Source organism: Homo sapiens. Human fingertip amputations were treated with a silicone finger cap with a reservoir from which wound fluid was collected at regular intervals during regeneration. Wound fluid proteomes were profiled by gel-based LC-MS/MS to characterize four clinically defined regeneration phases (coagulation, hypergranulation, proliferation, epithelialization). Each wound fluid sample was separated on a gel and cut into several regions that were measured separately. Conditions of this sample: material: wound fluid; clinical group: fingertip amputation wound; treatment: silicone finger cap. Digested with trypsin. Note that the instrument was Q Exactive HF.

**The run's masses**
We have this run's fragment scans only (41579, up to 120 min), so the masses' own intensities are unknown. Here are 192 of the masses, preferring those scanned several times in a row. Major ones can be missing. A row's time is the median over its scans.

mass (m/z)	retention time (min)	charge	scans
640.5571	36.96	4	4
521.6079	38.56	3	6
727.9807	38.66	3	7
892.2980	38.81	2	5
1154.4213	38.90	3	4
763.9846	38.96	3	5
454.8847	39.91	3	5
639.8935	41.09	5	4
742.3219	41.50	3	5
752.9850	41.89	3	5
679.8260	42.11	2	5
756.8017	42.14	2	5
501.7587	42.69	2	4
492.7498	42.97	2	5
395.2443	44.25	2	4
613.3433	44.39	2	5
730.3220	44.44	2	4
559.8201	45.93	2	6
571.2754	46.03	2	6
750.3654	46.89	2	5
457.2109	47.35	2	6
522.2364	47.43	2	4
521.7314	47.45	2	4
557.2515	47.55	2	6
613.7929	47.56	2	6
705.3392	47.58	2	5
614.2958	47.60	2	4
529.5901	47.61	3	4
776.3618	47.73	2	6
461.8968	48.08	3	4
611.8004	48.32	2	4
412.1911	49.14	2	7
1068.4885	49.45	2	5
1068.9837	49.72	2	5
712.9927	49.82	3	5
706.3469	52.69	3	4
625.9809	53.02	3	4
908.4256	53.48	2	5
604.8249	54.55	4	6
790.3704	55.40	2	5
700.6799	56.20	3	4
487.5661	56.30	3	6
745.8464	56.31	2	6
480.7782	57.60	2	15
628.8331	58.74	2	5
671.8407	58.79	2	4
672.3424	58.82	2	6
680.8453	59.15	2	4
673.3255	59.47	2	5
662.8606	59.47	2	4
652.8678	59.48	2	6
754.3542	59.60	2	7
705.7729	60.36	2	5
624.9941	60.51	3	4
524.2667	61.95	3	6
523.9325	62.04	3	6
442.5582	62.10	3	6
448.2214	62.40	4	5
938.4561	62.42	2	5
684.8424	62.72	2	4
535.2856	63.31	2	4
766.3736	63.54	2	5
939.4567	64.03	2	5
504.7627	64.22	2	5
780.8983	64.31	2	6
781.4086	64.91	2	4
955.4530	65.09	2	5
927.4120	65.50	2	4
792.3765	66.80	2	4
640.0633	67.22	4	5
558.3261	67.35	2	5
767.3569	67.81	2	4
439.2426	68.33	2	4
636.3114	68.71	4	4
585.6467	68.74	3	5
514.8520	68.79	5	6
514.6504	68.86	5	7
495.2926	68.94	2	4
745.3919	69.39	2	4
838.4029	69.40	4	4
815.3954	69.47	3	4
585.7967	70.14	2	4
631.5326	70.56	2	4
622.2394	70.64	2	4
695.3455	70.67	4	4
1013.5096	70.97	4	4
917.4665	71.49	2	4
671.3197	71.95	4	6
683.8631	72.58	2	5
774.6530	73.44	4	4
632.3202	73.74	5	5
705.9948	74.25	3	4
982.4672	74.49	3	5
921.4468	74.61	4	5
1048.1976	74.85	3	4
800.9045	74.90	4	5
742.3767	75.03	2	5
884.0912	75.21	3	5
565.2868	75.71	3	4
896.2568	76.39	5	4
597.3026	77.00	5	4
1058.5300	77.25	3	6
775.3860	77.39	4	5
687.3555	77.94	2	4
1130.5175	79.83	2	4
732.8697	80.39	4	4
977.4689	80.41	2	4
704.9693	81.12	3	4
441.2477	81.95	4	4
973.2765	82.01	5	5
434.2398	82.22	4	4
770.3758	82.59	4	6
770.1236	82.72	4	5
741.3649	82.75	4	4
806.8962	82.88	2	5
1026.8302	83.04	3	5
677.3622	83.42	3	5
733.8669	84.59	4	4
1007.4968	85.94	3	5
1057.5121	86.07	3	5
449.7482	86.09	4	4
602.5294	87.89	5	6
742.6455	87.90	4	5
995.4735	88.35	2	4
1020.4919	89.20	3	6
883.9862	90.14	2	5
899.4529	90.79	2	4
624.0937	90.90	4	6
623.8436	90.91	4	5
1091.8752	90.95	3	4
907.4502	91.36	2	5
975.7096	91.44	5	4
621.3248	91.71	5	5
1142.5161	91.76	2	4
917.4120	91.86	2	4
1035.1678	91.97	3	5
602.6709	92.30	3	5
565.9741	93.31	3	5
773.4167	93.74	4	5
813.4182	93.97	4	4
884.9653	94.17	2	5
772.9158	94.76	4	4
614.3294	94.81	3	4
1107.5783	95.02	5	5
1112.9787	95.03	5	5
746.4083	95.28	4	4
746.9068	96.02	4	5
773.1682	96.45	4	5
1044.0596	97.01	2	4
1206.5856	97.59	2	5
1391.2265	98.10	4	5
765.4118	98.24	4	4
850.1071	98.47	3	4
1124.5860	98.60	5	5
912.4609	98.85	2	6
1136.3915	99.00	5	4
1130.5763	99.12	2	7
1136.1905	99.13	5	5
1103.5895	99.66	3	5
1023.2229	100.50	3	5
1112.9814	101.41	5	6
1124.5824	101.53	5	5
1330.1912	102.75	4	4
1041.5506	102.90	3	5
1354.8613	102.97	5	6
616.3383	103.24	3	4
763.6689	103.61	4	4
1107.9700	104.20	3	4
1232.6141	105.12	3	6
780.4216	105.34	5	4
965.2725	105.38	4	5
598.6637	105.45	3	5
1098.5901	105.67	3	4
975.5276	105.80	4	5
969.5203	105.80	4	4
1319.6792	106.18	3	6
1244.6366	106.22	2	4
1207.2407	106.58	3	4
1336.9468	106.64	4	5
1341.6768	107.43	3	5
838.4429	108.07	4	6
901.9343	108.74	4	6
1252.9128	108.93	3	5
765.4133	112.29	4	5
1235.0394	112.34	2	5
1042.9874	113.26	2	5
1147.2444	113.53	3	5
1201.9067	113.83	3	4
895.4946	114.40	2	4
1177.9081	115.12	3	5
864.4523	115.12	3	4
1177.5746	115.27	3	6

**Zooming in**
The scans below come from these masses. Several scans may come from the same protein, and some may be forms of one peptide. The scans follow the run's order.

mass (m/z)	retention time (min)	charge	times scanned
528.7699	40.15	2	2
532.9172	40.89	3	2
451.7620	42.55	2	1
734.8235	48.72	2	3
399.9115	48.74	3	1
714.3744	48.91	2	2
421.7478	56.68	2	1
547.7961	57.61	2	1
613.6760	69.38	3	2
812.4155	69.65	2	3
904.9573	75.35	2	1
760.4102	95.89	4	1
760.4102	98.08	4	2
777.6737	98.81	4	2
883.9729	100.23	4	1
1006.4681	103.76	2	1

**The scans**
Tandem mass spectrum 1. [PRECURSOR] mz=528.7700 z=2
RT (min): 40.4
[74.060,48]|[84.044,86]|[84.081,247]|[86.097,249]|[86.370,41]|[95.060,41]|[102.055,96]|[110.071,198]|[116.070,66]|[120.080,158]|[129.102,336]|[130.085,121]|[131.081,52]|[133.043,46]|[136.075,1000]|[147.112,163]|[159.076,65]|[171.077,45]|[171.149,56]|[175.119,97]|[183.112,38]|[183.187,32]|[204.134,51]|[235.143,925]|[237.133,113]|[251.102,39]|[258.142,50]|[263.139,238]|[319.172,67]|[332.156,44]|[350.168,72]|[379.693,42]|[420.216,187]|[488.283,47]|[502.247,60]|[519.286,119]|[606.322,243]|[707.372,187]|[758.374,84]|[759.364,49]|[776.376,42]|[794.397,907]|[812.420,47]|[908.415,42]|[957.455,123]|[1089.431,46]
Interpreted peaks: T immonium at 74.060, int(TG-CO) at 131.081, Y immonium at 136.075, int(TG) at 159.076, y1 at 175.119, a2 at 235.143, int(YS) at 251.102, int(VTG) at 258.142, b2 at 263.139, y3 at 319.172, b3-H2O at 332.156, b3 at 350.168, y4 at 420.216, y5 at 519.286, y6 at 606.322, y7 at 707.372, y8-H2O at 776.376, y8 at 794.397, y9 at 957.455
Candidate peptides: {"VYSTSVTGSR": "99%"}
From: SH3 domain-binding glutamic acid-rich-like protein 3 (SH3BGRL3, Q9H299)

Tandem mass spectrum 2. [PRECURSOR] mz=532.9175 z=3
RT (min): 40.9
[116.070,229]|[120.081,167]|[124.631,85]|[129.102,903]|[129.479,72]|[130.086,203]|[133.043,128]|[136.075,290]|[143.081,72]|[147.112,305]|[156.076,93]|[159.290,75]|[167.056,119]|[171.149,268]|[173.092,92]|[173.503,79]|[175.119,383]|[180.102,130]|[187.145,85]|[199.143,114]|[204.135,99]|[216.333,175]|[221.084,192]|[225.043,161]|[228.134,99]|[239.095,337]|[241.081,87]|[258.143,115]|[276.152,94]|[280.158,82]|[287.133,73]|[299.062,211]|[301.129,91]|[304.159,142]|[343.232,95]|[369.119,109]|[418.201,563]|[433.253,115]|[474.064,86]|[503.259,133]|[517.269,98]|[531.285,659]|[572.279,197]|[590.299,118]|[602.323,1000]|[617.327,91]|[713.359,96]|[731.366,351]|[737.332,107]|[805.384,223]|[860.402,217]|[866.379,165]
Interpreted peaks: C(cam) immonium at 133.043, y1 at 175.119, int(IN) at 228.134, y2-NH3 at 287.133, y2 at 304.159, b3 at 343.232, y3 at 418.201, b4 at 503.259, y4 at 531.285, b5-H2O at 572.279, b5 at 590.299, y5 at 602.323, y6-H2O at 713.359, y6 at 731.366, b6 at 737.332, y7 at 860.402, b7 at 866.379
Candidate peptides: {"KTLC[+57.0215]SM[+15.9949]EEAINER": "99%"}
From: Resistin (RETN, Q9HD89)

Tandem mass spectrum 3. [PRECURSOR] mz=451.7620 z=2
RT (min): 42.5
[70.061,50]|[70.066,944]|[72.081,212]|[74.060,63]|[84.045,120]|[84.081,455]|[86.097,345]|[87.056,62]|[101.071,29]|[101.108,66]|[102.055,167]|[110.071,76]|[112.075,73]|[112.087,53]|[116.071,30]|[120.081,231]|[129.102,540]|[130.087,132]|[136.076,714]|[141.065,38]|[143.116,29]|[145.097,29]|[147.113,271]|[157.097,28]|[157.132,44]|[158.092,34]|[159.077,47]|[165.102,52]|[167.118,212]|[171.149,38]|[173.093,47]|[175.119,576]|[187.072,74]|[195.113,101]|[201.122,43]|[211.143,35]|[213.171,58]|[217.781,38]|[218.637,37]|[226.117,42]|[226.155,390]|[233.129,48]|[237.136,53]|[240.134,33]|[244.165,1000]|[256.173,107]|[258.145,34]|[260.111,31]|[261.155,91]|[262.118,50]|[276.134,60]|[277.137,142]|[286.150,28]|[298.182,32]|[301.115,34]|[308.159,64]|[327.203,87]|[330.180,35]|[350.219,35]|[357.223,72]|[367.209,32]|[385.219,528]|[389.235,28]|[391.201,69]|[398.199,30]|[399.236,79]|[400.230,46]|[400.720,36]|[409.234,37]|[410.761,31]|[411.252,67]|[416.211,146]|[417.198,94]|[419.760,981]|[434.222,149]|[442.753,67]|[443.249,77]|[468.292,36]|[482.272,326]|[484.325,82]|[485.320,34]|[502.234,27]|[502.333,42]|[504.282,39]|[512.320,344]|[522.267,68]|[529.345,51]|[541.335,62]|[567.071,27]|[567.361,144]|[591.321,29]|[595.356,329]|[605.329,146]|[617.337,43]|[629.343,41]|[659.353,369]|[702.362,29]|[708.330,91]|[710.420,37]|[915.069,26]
Interpreted peaks: P immonium at 70.066, V immonium at 72.081, T immonium at 74.060, K-NH3 immonium at 84.081, L/I immonium at 86.097, K immonium at 101.108, R-NH3 immonium at 112.087, y1-H2O at 129.102, y1-NH3 at 130.087, y1 at 147.113, y2-H2O at 226.155, y2 at 244.165, b2 at 298.182, y3-CH4SO at 327.203, b5++ at 330.180, y3 at 391.201, b3 at 399.236, parent-CH4SO++ at 419.760, parent-H2O++ at 442.753, parent-NH3++ at 443.249, a4 at 484.325, y4 at 504.282, b4 at 512.320, y5-CH4SO at 541.335, b5-CH4SO at 595.356, y5 at 605.329, b5 at 659.353
Candidate peptides: {"[+42.0106]-RVTIM[+15.9949]PK": "80%"}
From: Histone H3.3 (H3-3A, P84243) (or a close relative), if the peptide is right

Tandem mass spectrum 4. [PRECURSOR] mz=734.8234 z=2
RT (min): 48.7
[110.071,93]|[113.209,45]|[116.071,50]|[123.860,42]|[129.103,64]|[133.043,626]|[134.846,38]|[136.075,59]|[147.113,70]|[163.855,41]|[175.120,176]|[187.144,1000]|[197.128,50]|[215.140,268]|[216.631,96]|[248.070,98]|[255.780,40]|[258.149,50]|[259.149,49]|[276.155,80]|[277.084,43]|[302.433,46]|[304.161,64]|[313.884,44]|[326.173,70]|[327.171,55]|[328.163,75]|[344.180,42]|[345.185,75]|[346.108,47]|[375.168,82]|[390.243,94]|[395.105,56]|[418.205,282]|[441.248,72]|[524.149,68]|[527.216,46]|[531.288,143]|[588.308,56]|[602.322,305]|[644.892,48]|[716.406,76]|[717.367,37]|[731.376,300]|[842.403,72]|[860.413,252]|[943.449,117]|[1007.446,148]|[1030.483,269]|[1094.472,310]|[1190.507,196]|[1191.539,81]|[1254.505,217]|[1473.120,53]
Relative to scan 2, this peptide measures about 128.10 Da lighter. Recurring here: that scan's y1, y2, y3, y4, y5, y6 and y7. Moved by the same mass: scan 2's b3 to 215.140 (b2 here), b4 to 375.168 (b3 here).
Interpreted peaks: C(cam) immonium at 133.043, y1 at 175.120, a2 at 187.144, b2-H2O at 197.128, b2 at 215.140, int(C[+57.0215]S) at 248.070, int(M[+15.9949]E) at 277.084, y2 at 304.161, b3 at 375.168, int(C[+57.0215]SM[+15.9949]) at 395.105, y3 at 418.205, int(C[+57.0215]SM[+15.9949]E) at 524.149, y4 at 531.288, y5 at 602.322, y6 at 731.376, y7-H2O at 842.403, y7 at 860.413, y8-CH4SO at 943.449, y8 at 1007.446, y9-CH4SO at 1030.483, y9 at 1094.472, y10-CH4SO at 1190.507, y10 at 1254.505
Candidate peptides: {"TLC[+57.0215]SM[+15.9949]EEAINER": "99%"}
From: Resistin (RETN, Q9HD89)

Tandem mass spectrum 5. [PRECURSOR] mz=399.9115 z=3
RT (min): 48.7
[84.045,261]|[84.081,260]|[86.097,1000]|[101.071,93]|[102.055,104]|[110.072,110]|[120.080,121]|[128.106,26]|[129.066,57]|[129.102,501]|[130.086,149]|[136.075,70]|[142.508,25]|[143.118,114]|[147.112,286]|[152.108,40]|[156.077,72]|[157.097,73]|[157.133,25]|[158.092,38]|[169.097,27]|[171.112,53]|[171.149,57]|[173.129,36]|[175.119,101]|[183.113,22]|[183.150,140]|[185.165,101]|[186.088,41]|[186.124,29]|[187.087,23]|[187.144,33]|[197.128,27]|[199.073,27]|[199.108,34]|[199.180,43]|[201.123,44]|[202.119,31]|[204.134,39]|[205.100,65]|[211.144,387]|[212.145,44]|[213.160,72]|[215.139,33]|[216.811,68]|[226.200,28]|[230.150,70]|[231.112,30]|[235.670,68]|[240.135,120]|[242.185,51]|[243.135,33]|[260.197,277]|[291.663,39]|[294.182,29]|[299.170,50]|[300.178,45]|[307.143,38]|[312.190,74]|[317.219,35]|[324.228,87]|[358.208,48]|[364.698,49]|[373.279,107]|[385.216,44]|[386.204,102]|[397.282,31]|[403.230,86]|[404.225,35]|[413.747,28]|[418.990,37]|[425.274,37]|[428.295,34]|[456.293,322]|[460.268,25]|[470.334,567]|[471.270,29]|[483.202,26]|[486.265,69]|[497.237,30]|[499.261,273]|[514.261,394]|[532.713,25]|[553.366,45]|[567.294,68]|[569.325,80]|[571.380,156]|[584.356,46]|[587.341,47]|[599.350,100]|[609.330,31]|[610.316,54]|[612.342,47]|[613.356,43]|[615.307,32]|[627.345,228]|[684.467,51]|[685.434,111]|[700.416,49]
Interpreted peaks: E-H2O immonium at 84.045, K-NH3 immonium at 84.081, L/I immonium at 86.097, Q immonium at 101.071, E immonium at 102.055, y1-H2O at 129.102, y1-NH3 at 130.086, y1 at 147.112, a2 at 185.165, y3++ at 187.144, b2 at 213.160, y4++ at 235.670, y2-H2O at 242.185, y2 at 260.197, int(PII) at 324.228, y3 at 373.279, int(GSLQ) at 386.204, y4 at 470.334, b6 at 599.350
Candidate peptides: {"VIEGSLQPIIK via the M+1 peak": "85%", "VIEGSLQ[+0.9840]PIIK": "5%"}
From: Periostin (POSTN, Q15063)

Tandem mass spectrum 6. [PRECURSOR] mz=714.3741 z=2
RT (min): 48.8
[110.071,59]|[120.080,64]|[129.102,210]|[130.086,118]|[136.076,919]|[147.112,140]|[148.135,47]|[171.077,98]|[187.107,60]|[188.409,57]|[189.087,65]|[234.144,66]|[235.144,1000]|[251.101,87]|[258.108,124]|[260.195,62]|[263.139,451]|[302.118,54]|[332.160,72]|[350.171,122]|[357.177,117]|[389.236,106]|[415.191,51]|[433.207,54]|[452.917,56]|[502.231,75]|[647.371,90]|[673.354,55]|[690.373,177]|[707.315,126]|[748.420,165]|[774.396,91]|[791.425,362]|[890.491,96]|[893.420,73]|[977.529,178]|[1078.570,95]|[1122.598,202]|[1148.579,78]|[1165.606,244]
Against scan 1, the neutral mass is about 371.21 Da heavier. Shared peaks include scan 1's b2 and b3. Shifted by that mass: scan 1's y3 to 690.373 (y6 here), y4 to 791.425 (y7 here), y5 to 890.491 (y8 here), y6 to 977.529 (y9 here), y7 to 1078.570 (y10 here).
Interpreted peaks: y1-H2O at 129.102, y1-NH3 at 130.086, Y immonium at 136.076, y1 at 147.112, int(ST-H2O) at 171.077, int(SV) at 187.107, int(ST) at 189.087, a2 at 235.144, int(YS) at 251.101, y2 at 260.195, b2 at 263.139, b3-H2O at 332.160, b3 at 350.171, y3 at 389.236, b4-H2O at 433.207, y6-NH3 at 673.354, y6 at 690.373, y7-NH3 at 774.396, y7 at 791.425, y8 at 890.491, y9 at 977.529, y10 at 1078.570, y11-NH3 at 1148.579, y11 at 1165.606
Candidate peptides: {"VYSTSVTGSR[+0.9840]EIK": "90%"}
From: SH3 domain-binding glutamic acid-rich-like protein 3 (SH3BGRL3, Q9H299)

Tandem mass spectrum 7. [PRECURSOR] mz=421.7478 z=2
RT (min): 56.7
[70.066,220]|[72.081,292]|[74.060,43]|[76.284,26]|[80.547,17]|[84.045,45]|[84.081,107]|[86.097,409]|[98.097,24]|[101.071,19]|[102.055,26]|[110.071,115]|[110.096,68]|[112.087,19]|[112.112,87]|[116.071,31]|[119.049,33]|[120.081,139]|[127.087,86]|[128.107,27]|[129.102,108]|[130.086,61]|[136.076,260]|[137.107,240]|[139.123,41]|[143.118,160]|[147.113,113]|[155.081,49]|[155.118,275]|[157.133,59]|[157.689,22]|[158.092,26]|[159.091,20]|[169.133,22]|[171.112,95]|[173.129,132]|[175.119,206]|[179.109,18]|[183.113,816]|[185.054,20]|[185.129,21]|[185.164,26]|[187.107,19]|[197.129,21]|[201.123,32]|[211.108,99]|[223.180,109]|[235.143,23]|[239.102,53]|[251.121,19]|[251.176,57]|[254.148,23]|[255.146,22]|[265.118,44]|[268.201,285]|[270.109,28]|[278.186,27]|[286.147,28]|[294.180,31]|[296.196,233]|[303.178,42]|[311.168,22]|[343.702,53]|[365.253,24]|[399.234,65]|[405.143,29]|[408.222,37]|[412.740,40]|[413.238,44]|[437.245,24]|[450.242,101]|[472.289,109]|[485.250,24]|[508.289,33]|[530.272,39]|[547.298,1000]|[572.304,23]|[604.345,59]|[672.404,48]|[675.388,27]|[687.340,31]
Interpreted peaks: V immonium at 72.081, b1 at 84.045, L/I immonium at 86.097, R-NH3 immonium at 112.087, y1-NH3 at 158.092, W immonium at 159.091, a2 at 169.133, y1 at 175.119, b2 at 197.129, a3 at 268.201, b3-H2O at 278.186, b3 at 296.196, parent-H2O++ at 412.740, parent-NH3++ at 413.238, y4-NH3 at 530.272, y4 at 547.298
Candidate peptides: {"[+26.0157]-GLVWVSR": "70%"}
From: Immunoglobulin heavy variable 3-74 (IGHV3-74, A0A0B4J1X5), if the peptide is right

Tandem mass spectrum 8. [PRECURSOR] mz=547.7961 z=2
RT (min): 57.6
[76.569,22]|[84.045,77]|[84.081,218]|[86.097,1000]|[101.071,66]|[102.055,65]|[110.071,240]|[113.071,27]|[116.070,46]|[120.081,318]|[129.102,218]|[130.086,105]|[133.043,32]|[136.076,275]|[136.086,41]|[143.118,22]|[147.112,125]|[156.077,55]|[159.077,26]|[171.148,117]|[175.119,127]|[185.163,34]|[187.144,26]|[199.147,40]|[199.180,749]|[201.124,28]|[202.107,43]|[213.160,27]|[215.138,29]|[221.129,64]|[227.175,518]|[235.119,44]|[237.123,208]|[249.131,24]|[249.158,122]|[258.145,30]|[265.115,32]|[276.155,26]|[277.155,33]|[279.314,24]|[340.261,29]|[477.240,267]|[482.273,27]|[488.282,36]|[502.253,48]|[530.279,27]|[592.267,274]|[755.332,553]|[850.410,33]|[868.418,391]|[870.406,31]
Interpreted peaks: nothing assigned
Candidate peptides: no peptide assigned

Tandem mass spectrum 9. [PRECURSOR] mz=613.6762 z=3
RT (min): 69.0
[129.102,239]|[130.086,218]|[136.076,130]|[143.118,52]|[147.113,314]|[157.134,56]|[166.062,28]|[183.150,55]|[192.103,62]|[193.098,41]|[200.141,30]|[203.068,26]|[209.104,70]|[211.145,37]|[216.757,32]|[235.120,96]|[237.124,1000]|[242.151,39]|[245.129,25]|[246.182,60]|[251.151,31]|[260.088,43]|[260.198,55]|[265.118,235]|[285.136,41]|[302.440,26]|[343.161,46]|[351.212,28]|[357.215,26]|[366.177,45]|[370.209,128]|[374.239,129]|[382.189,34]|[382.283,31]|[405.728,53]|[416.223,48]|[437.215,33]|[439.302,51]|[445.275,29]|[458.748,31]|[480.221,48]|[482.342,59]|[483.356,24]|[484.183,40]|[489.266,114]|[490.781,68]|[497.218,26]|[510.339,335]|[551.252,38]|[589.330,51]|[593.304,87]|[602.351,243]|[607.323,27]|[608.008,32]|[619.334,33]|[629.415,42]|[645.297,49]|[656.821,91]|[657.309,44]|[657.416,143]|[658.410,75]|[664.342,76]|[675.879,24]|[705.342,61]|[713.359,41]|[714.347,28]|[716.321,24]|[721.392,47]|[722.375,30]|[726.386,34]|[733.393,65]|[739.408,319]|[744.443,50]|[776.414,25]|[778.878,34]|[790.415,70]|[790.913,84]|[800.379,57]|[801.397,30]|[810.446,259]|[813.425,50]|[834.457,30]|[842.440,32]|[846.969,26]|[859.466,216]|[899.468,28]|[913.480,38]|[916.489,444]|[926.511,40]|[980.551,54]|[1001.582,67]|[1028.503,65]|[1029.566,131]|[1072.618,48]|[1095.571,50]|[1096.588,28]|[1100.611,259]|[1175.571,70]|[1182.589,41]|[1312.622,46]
Interpreted peaks: nothing assigned
Candidate peptides: not identified

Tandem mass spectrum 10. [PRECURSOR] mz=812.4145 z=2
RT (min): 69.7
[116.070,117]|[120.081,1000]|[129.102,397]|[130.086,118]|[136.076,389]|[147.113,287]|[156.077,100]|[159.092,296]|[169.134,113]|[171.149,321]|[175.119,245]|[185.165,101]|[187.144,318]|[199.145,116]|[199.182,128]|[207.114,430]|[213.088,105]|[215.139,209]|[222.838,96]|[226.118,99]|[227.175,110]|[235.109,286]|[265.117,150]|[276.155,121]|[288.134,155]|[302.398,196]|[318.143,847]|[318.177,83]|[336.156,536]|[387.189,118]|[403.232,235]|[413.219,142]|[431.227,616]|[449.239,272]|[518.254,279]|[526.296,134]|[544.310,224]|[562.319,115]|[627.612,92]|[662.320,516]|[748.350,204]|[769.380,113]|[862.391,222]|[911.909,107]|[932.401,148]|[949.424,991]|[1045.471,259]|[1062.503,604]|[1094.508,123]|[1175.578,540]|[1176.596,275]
Interpreted peaks: F immonium at 120.081, y1-H2O at 129.102, y1-NH3 at 130.086, y1 at 147.113, int(TI-CO) at 187.144, int(IL-CO) at 199.182, a2 at 207.114, int(TI) at 215.139, int(IL) at 227.175, b2 at 235.109, y2 at 276.155, b3-H2O at 318.143, b3 at 336.156, y3-NH3 at 387.189, b4-H2O at 431.227, b4 at 449.239, y4 at 518.254, b5-H2O at 544.310, b5 at 562.319, y6 at 748.350, y7 at 862.391, y8-NH3 at 932.401, y8 at 949.424, y9-NH3 at 1045.471, y9 at 1062.503, y10 at 1175.578
Candidate peptides: {"SFTILLSNTENQEK": "99%"}
From: Desmocollin-2 (DSC2, Q02487)

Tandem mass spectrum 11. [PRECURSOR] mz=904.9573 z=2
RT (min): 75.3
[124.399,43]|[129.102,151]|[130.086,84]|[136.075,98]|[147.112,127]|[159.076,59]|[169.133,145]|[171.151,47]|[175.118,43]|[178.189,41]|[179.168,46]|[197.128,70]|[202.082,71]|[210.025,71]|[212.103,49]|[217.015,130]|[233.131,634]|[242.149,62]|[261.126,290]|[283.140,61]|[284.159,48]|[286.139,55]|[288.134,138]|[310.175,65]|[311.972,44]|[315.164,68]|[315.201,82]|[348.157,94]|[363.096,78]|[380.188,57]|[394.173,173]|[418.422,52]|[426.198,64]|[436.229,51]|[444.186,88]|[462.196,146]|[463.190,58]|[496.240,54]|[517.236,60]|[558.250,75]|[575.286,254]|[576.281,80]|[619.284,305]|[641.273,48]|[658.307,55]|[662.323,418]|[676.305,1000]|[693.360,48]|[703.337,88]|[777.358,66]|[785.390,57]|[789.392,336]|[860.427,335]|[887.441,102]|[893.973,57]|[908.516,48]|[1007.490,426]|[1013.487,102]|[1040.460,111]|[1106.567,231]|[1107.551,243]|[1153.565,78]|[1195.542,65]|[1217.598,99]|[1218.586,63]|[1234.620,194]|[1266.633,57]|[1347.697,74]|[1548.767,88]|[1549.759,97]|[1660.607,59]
Interpreted peaks: y1-H2O at 129.102, y1-NH3 at 130.086, y1 at 147.112, b2-CH4SO at 197.128, int(SN) at 202.082, a2 at 233.131, int(LQ) at 242.149, b2 at 261.126, int(GPQ) at 283.140, b3-CH4SO at 284.159, int(ISN) at 315.164, b3 at 348.157, y3 at 394.173, b4-H2O at 444.186, b4 at 462.196, b5-NH3 at 558.250, b5 at 575.286, y5 at 619.284, y6-H2O at 658.307, y6 at 676.305, b6 at 703.337, b7-NH3 at 785.390, y7 at 789.392, y8 at 860.427, y9 at 1007.490, y10 at 1106.567, y11-NH3 at 1217.598, y11 at 1234.620, y12 at 1347.697, y14 at 1548.767, y14 M+1 at 1549.759
Candidate peptides: {"M[+15.9949]ISNLQVFAIGPQC[+57.0215]SK": "99%"}
From: C-X-C motif chemokine 5 (CXCL5, P42830)

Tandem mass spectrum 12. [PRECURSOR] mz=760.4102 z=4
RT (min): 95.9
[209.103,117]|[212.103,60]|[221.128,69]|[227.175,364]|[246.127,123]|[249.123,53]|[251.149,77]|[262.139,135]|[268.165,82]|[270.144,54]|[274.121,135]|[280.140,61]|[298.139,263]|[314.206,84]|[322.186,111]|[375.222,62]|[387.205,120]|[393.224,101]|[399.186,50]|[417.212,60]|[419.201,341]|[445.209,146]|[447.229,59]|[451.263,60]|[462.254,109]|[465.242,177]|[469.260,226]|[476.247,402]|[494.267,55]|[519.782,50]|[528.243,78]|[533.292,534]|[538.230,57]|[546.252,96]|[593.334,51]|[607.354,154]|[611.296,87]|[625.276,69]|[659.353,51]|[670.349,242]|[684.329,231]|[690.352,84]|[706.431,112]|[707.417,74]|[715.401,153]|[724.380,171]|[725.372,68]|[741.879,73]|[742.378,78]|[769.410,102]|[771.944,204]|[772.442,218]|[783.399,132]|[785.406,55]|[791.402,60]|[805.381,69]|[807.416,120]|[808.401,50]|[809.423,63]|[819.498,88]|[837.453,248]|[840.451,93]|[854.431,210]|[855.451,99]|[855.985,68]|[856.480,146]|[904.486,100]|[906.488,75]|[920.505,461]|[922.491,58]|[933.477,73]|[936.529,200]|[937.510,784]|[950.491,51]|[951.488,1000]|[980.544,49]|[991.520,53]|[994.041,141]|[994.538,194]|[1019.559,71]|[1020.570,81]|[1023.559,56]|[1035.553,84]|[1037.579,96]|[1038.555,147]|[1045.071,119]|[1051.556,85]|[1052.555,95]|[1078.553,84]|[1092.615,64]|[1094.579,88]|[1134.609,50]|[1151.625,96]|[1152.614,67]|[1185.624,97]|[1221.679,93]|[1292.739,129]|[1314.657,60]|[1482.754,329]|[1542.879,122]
Interpreted peaks: nothing assigned
Candidate peptides: unknown

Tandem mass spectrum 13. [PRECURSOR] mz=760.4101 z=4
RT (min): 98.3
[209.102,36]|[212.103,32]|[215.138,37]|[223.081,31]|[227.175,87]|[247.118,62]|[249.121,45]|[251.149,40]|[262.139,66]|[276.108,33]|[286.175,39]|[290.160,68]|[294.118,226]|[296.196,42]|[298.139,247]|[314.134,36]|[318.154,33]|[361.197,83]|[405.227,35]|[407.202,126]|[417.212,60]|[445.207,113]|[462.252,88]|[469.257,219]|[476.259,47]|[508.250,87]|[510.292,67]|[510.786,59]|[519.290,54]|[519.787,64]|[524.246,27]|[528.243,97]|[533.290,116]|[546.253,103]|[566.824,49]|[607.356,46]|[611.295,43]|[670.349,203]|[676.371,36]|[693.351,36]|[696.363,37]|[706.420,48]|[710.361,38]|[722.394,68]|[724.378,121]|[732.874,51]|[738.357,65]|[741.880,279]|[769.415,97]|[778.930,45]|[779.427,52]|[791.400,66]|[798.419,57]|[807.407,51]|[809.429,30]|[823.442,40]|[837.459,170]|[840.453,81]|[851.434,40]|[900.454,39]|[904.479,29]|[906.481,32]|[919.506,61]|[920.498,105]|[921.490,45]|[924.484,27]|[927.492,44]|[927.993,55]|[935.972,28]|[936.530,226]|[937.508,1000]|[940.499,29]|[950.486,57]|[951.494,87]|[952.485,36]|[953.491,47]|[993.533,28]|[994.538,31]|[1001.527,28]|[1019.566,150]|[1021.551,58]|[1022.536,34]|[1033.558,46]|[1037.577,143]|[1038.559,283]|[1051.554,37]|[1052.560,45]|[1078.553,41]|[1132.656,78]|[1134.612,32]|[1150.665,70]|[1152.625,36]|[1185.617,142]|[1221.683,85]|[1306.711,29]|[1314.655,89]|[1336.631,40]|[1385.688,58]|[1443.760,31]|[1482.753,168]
Interpreted peaks: nothing assigned
Candidate peptides: unidentified

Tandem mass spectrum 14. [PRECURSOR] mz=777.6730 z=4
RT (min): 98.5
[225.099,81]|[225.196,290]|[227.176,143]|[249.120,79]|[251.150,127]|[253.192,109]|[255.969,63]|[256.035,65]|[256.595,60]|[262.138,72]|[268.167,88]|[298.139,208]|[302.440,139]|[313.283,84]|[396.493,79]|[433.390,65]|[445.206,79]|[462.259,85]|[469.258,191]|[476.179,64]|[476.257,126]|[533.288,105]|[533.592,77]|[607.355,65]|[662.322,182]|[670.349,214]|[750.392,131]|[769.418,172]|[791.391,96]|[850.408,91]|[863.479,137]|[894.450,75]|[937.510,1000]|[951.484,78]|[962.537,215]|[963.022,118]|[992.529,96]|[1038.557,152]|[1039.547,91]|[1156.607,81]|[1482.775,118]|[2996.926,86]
Interpreted peaks: nothing assigned
Candidate peptides: unknown

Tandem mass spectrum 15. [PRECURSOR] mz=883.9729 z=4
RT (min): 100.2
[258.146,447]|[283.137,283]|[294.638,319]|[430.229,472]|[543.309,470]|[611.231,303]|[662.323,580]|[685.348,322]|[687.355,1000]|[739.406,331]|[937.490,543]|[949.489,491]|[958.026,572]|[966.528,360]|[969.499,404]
Interpreted peaks: b5 at 430.229, b6 at 543.309, y5 at 687.355, y7 at 949.489, y17++ at 958.026
Candidate peptides: {"AAVTSLWSKMNVEEAGGEALGRLLVVYPWTQR via the M+1 peak": "55%"}
From: Hemoglobin subunit epsilon (HBE1, P02100) (or a close relative), if the peptide is right

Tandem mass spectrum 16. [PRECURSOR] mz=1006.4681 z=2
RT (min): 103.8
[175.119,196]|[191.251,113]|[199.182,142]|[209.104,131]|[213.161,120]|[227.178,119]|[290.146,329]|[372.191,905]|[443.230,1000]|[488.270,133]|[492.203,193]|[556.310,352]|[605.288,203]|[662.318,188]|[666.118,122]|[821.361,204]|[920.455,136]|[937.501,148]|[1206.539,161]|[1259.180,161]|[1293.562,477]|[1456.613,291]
Interpreted peaks: y1 at 175.119, y2 at 290.146, b3 at 372.191, b4 at 443.230, y4 at 492.203, b5 at 556.310, y5 at 605.288, y7 at 821.361, y11 at 1206.539, y12 at 1293.562, y13 at 1456.613
Candidate peptides: {"[-17.0265]-QLFALYSGNDVTDISDDR": "99%"}
From: Haptoglobin-related protein (HPR, P00739)

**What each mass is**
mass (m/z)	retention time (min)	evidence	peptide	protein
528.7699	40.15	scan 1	VYSTSVTGSR	SH3BGRL3
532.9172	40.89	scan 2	KTLC[+57.0215]SM[+15.9949]EEAINER	RETN
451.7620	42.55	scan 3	[+42.0106]-RVTIM[+15.9949]PK (uncertain)	H3-3A (or a close relative), if the peptide is right
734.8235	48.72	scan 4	TLC[+57.0215]SM[+15.9949]EEAINER	RETN
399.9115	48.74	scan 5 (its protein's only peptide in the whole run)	VIEGSLQPIIK via the M+1 peak	POSTN (rests on one peptide)
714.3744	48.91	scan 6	VYSTSVTGSR[+0.9840]EIK	SH3BGRL3
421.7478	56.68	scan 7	[+26.0157]-GLVWVSR (uncertain)	IGHV3-74, if the peptide is right
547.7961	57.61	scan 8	unlabelled	-
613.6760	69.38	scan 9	unlabelled	-
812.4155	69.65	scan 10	SFTILLSNTENQEK	DSC2
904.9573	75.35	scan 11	M[+15.9949]ISNLQVFAIGPQC[+57.0215]SK	CXCL5
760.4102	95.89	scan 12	unlabelled	-
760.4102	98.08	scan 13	unlabelled	-
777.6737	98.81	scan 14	unlabelled	-
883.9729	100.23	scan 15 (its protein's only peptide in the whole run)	AAVTSLWSKMNVEEAGGEALGRLLVVYPWTQR via the M+1 peak (uncertain)	HBE1 (or a close relative), if the peptide is right (rests on one peptide)
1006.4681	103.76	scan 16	[-17.0265]-QLFALYSGNDVTDISDDR	HPR

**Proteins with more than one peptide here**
- Scans 1 and 6: 2 peptides of SH3 domain-binding glutamic acid-rich-like protein 3 (SH3BGRL3, Q9H299). These scans cover residues 6-18 of its 93 residues.
- Scans 2 and 4: 2 peptides of Resistin (RETN, Q9HD89). These scans cover residues 19-31 of its 108 residues.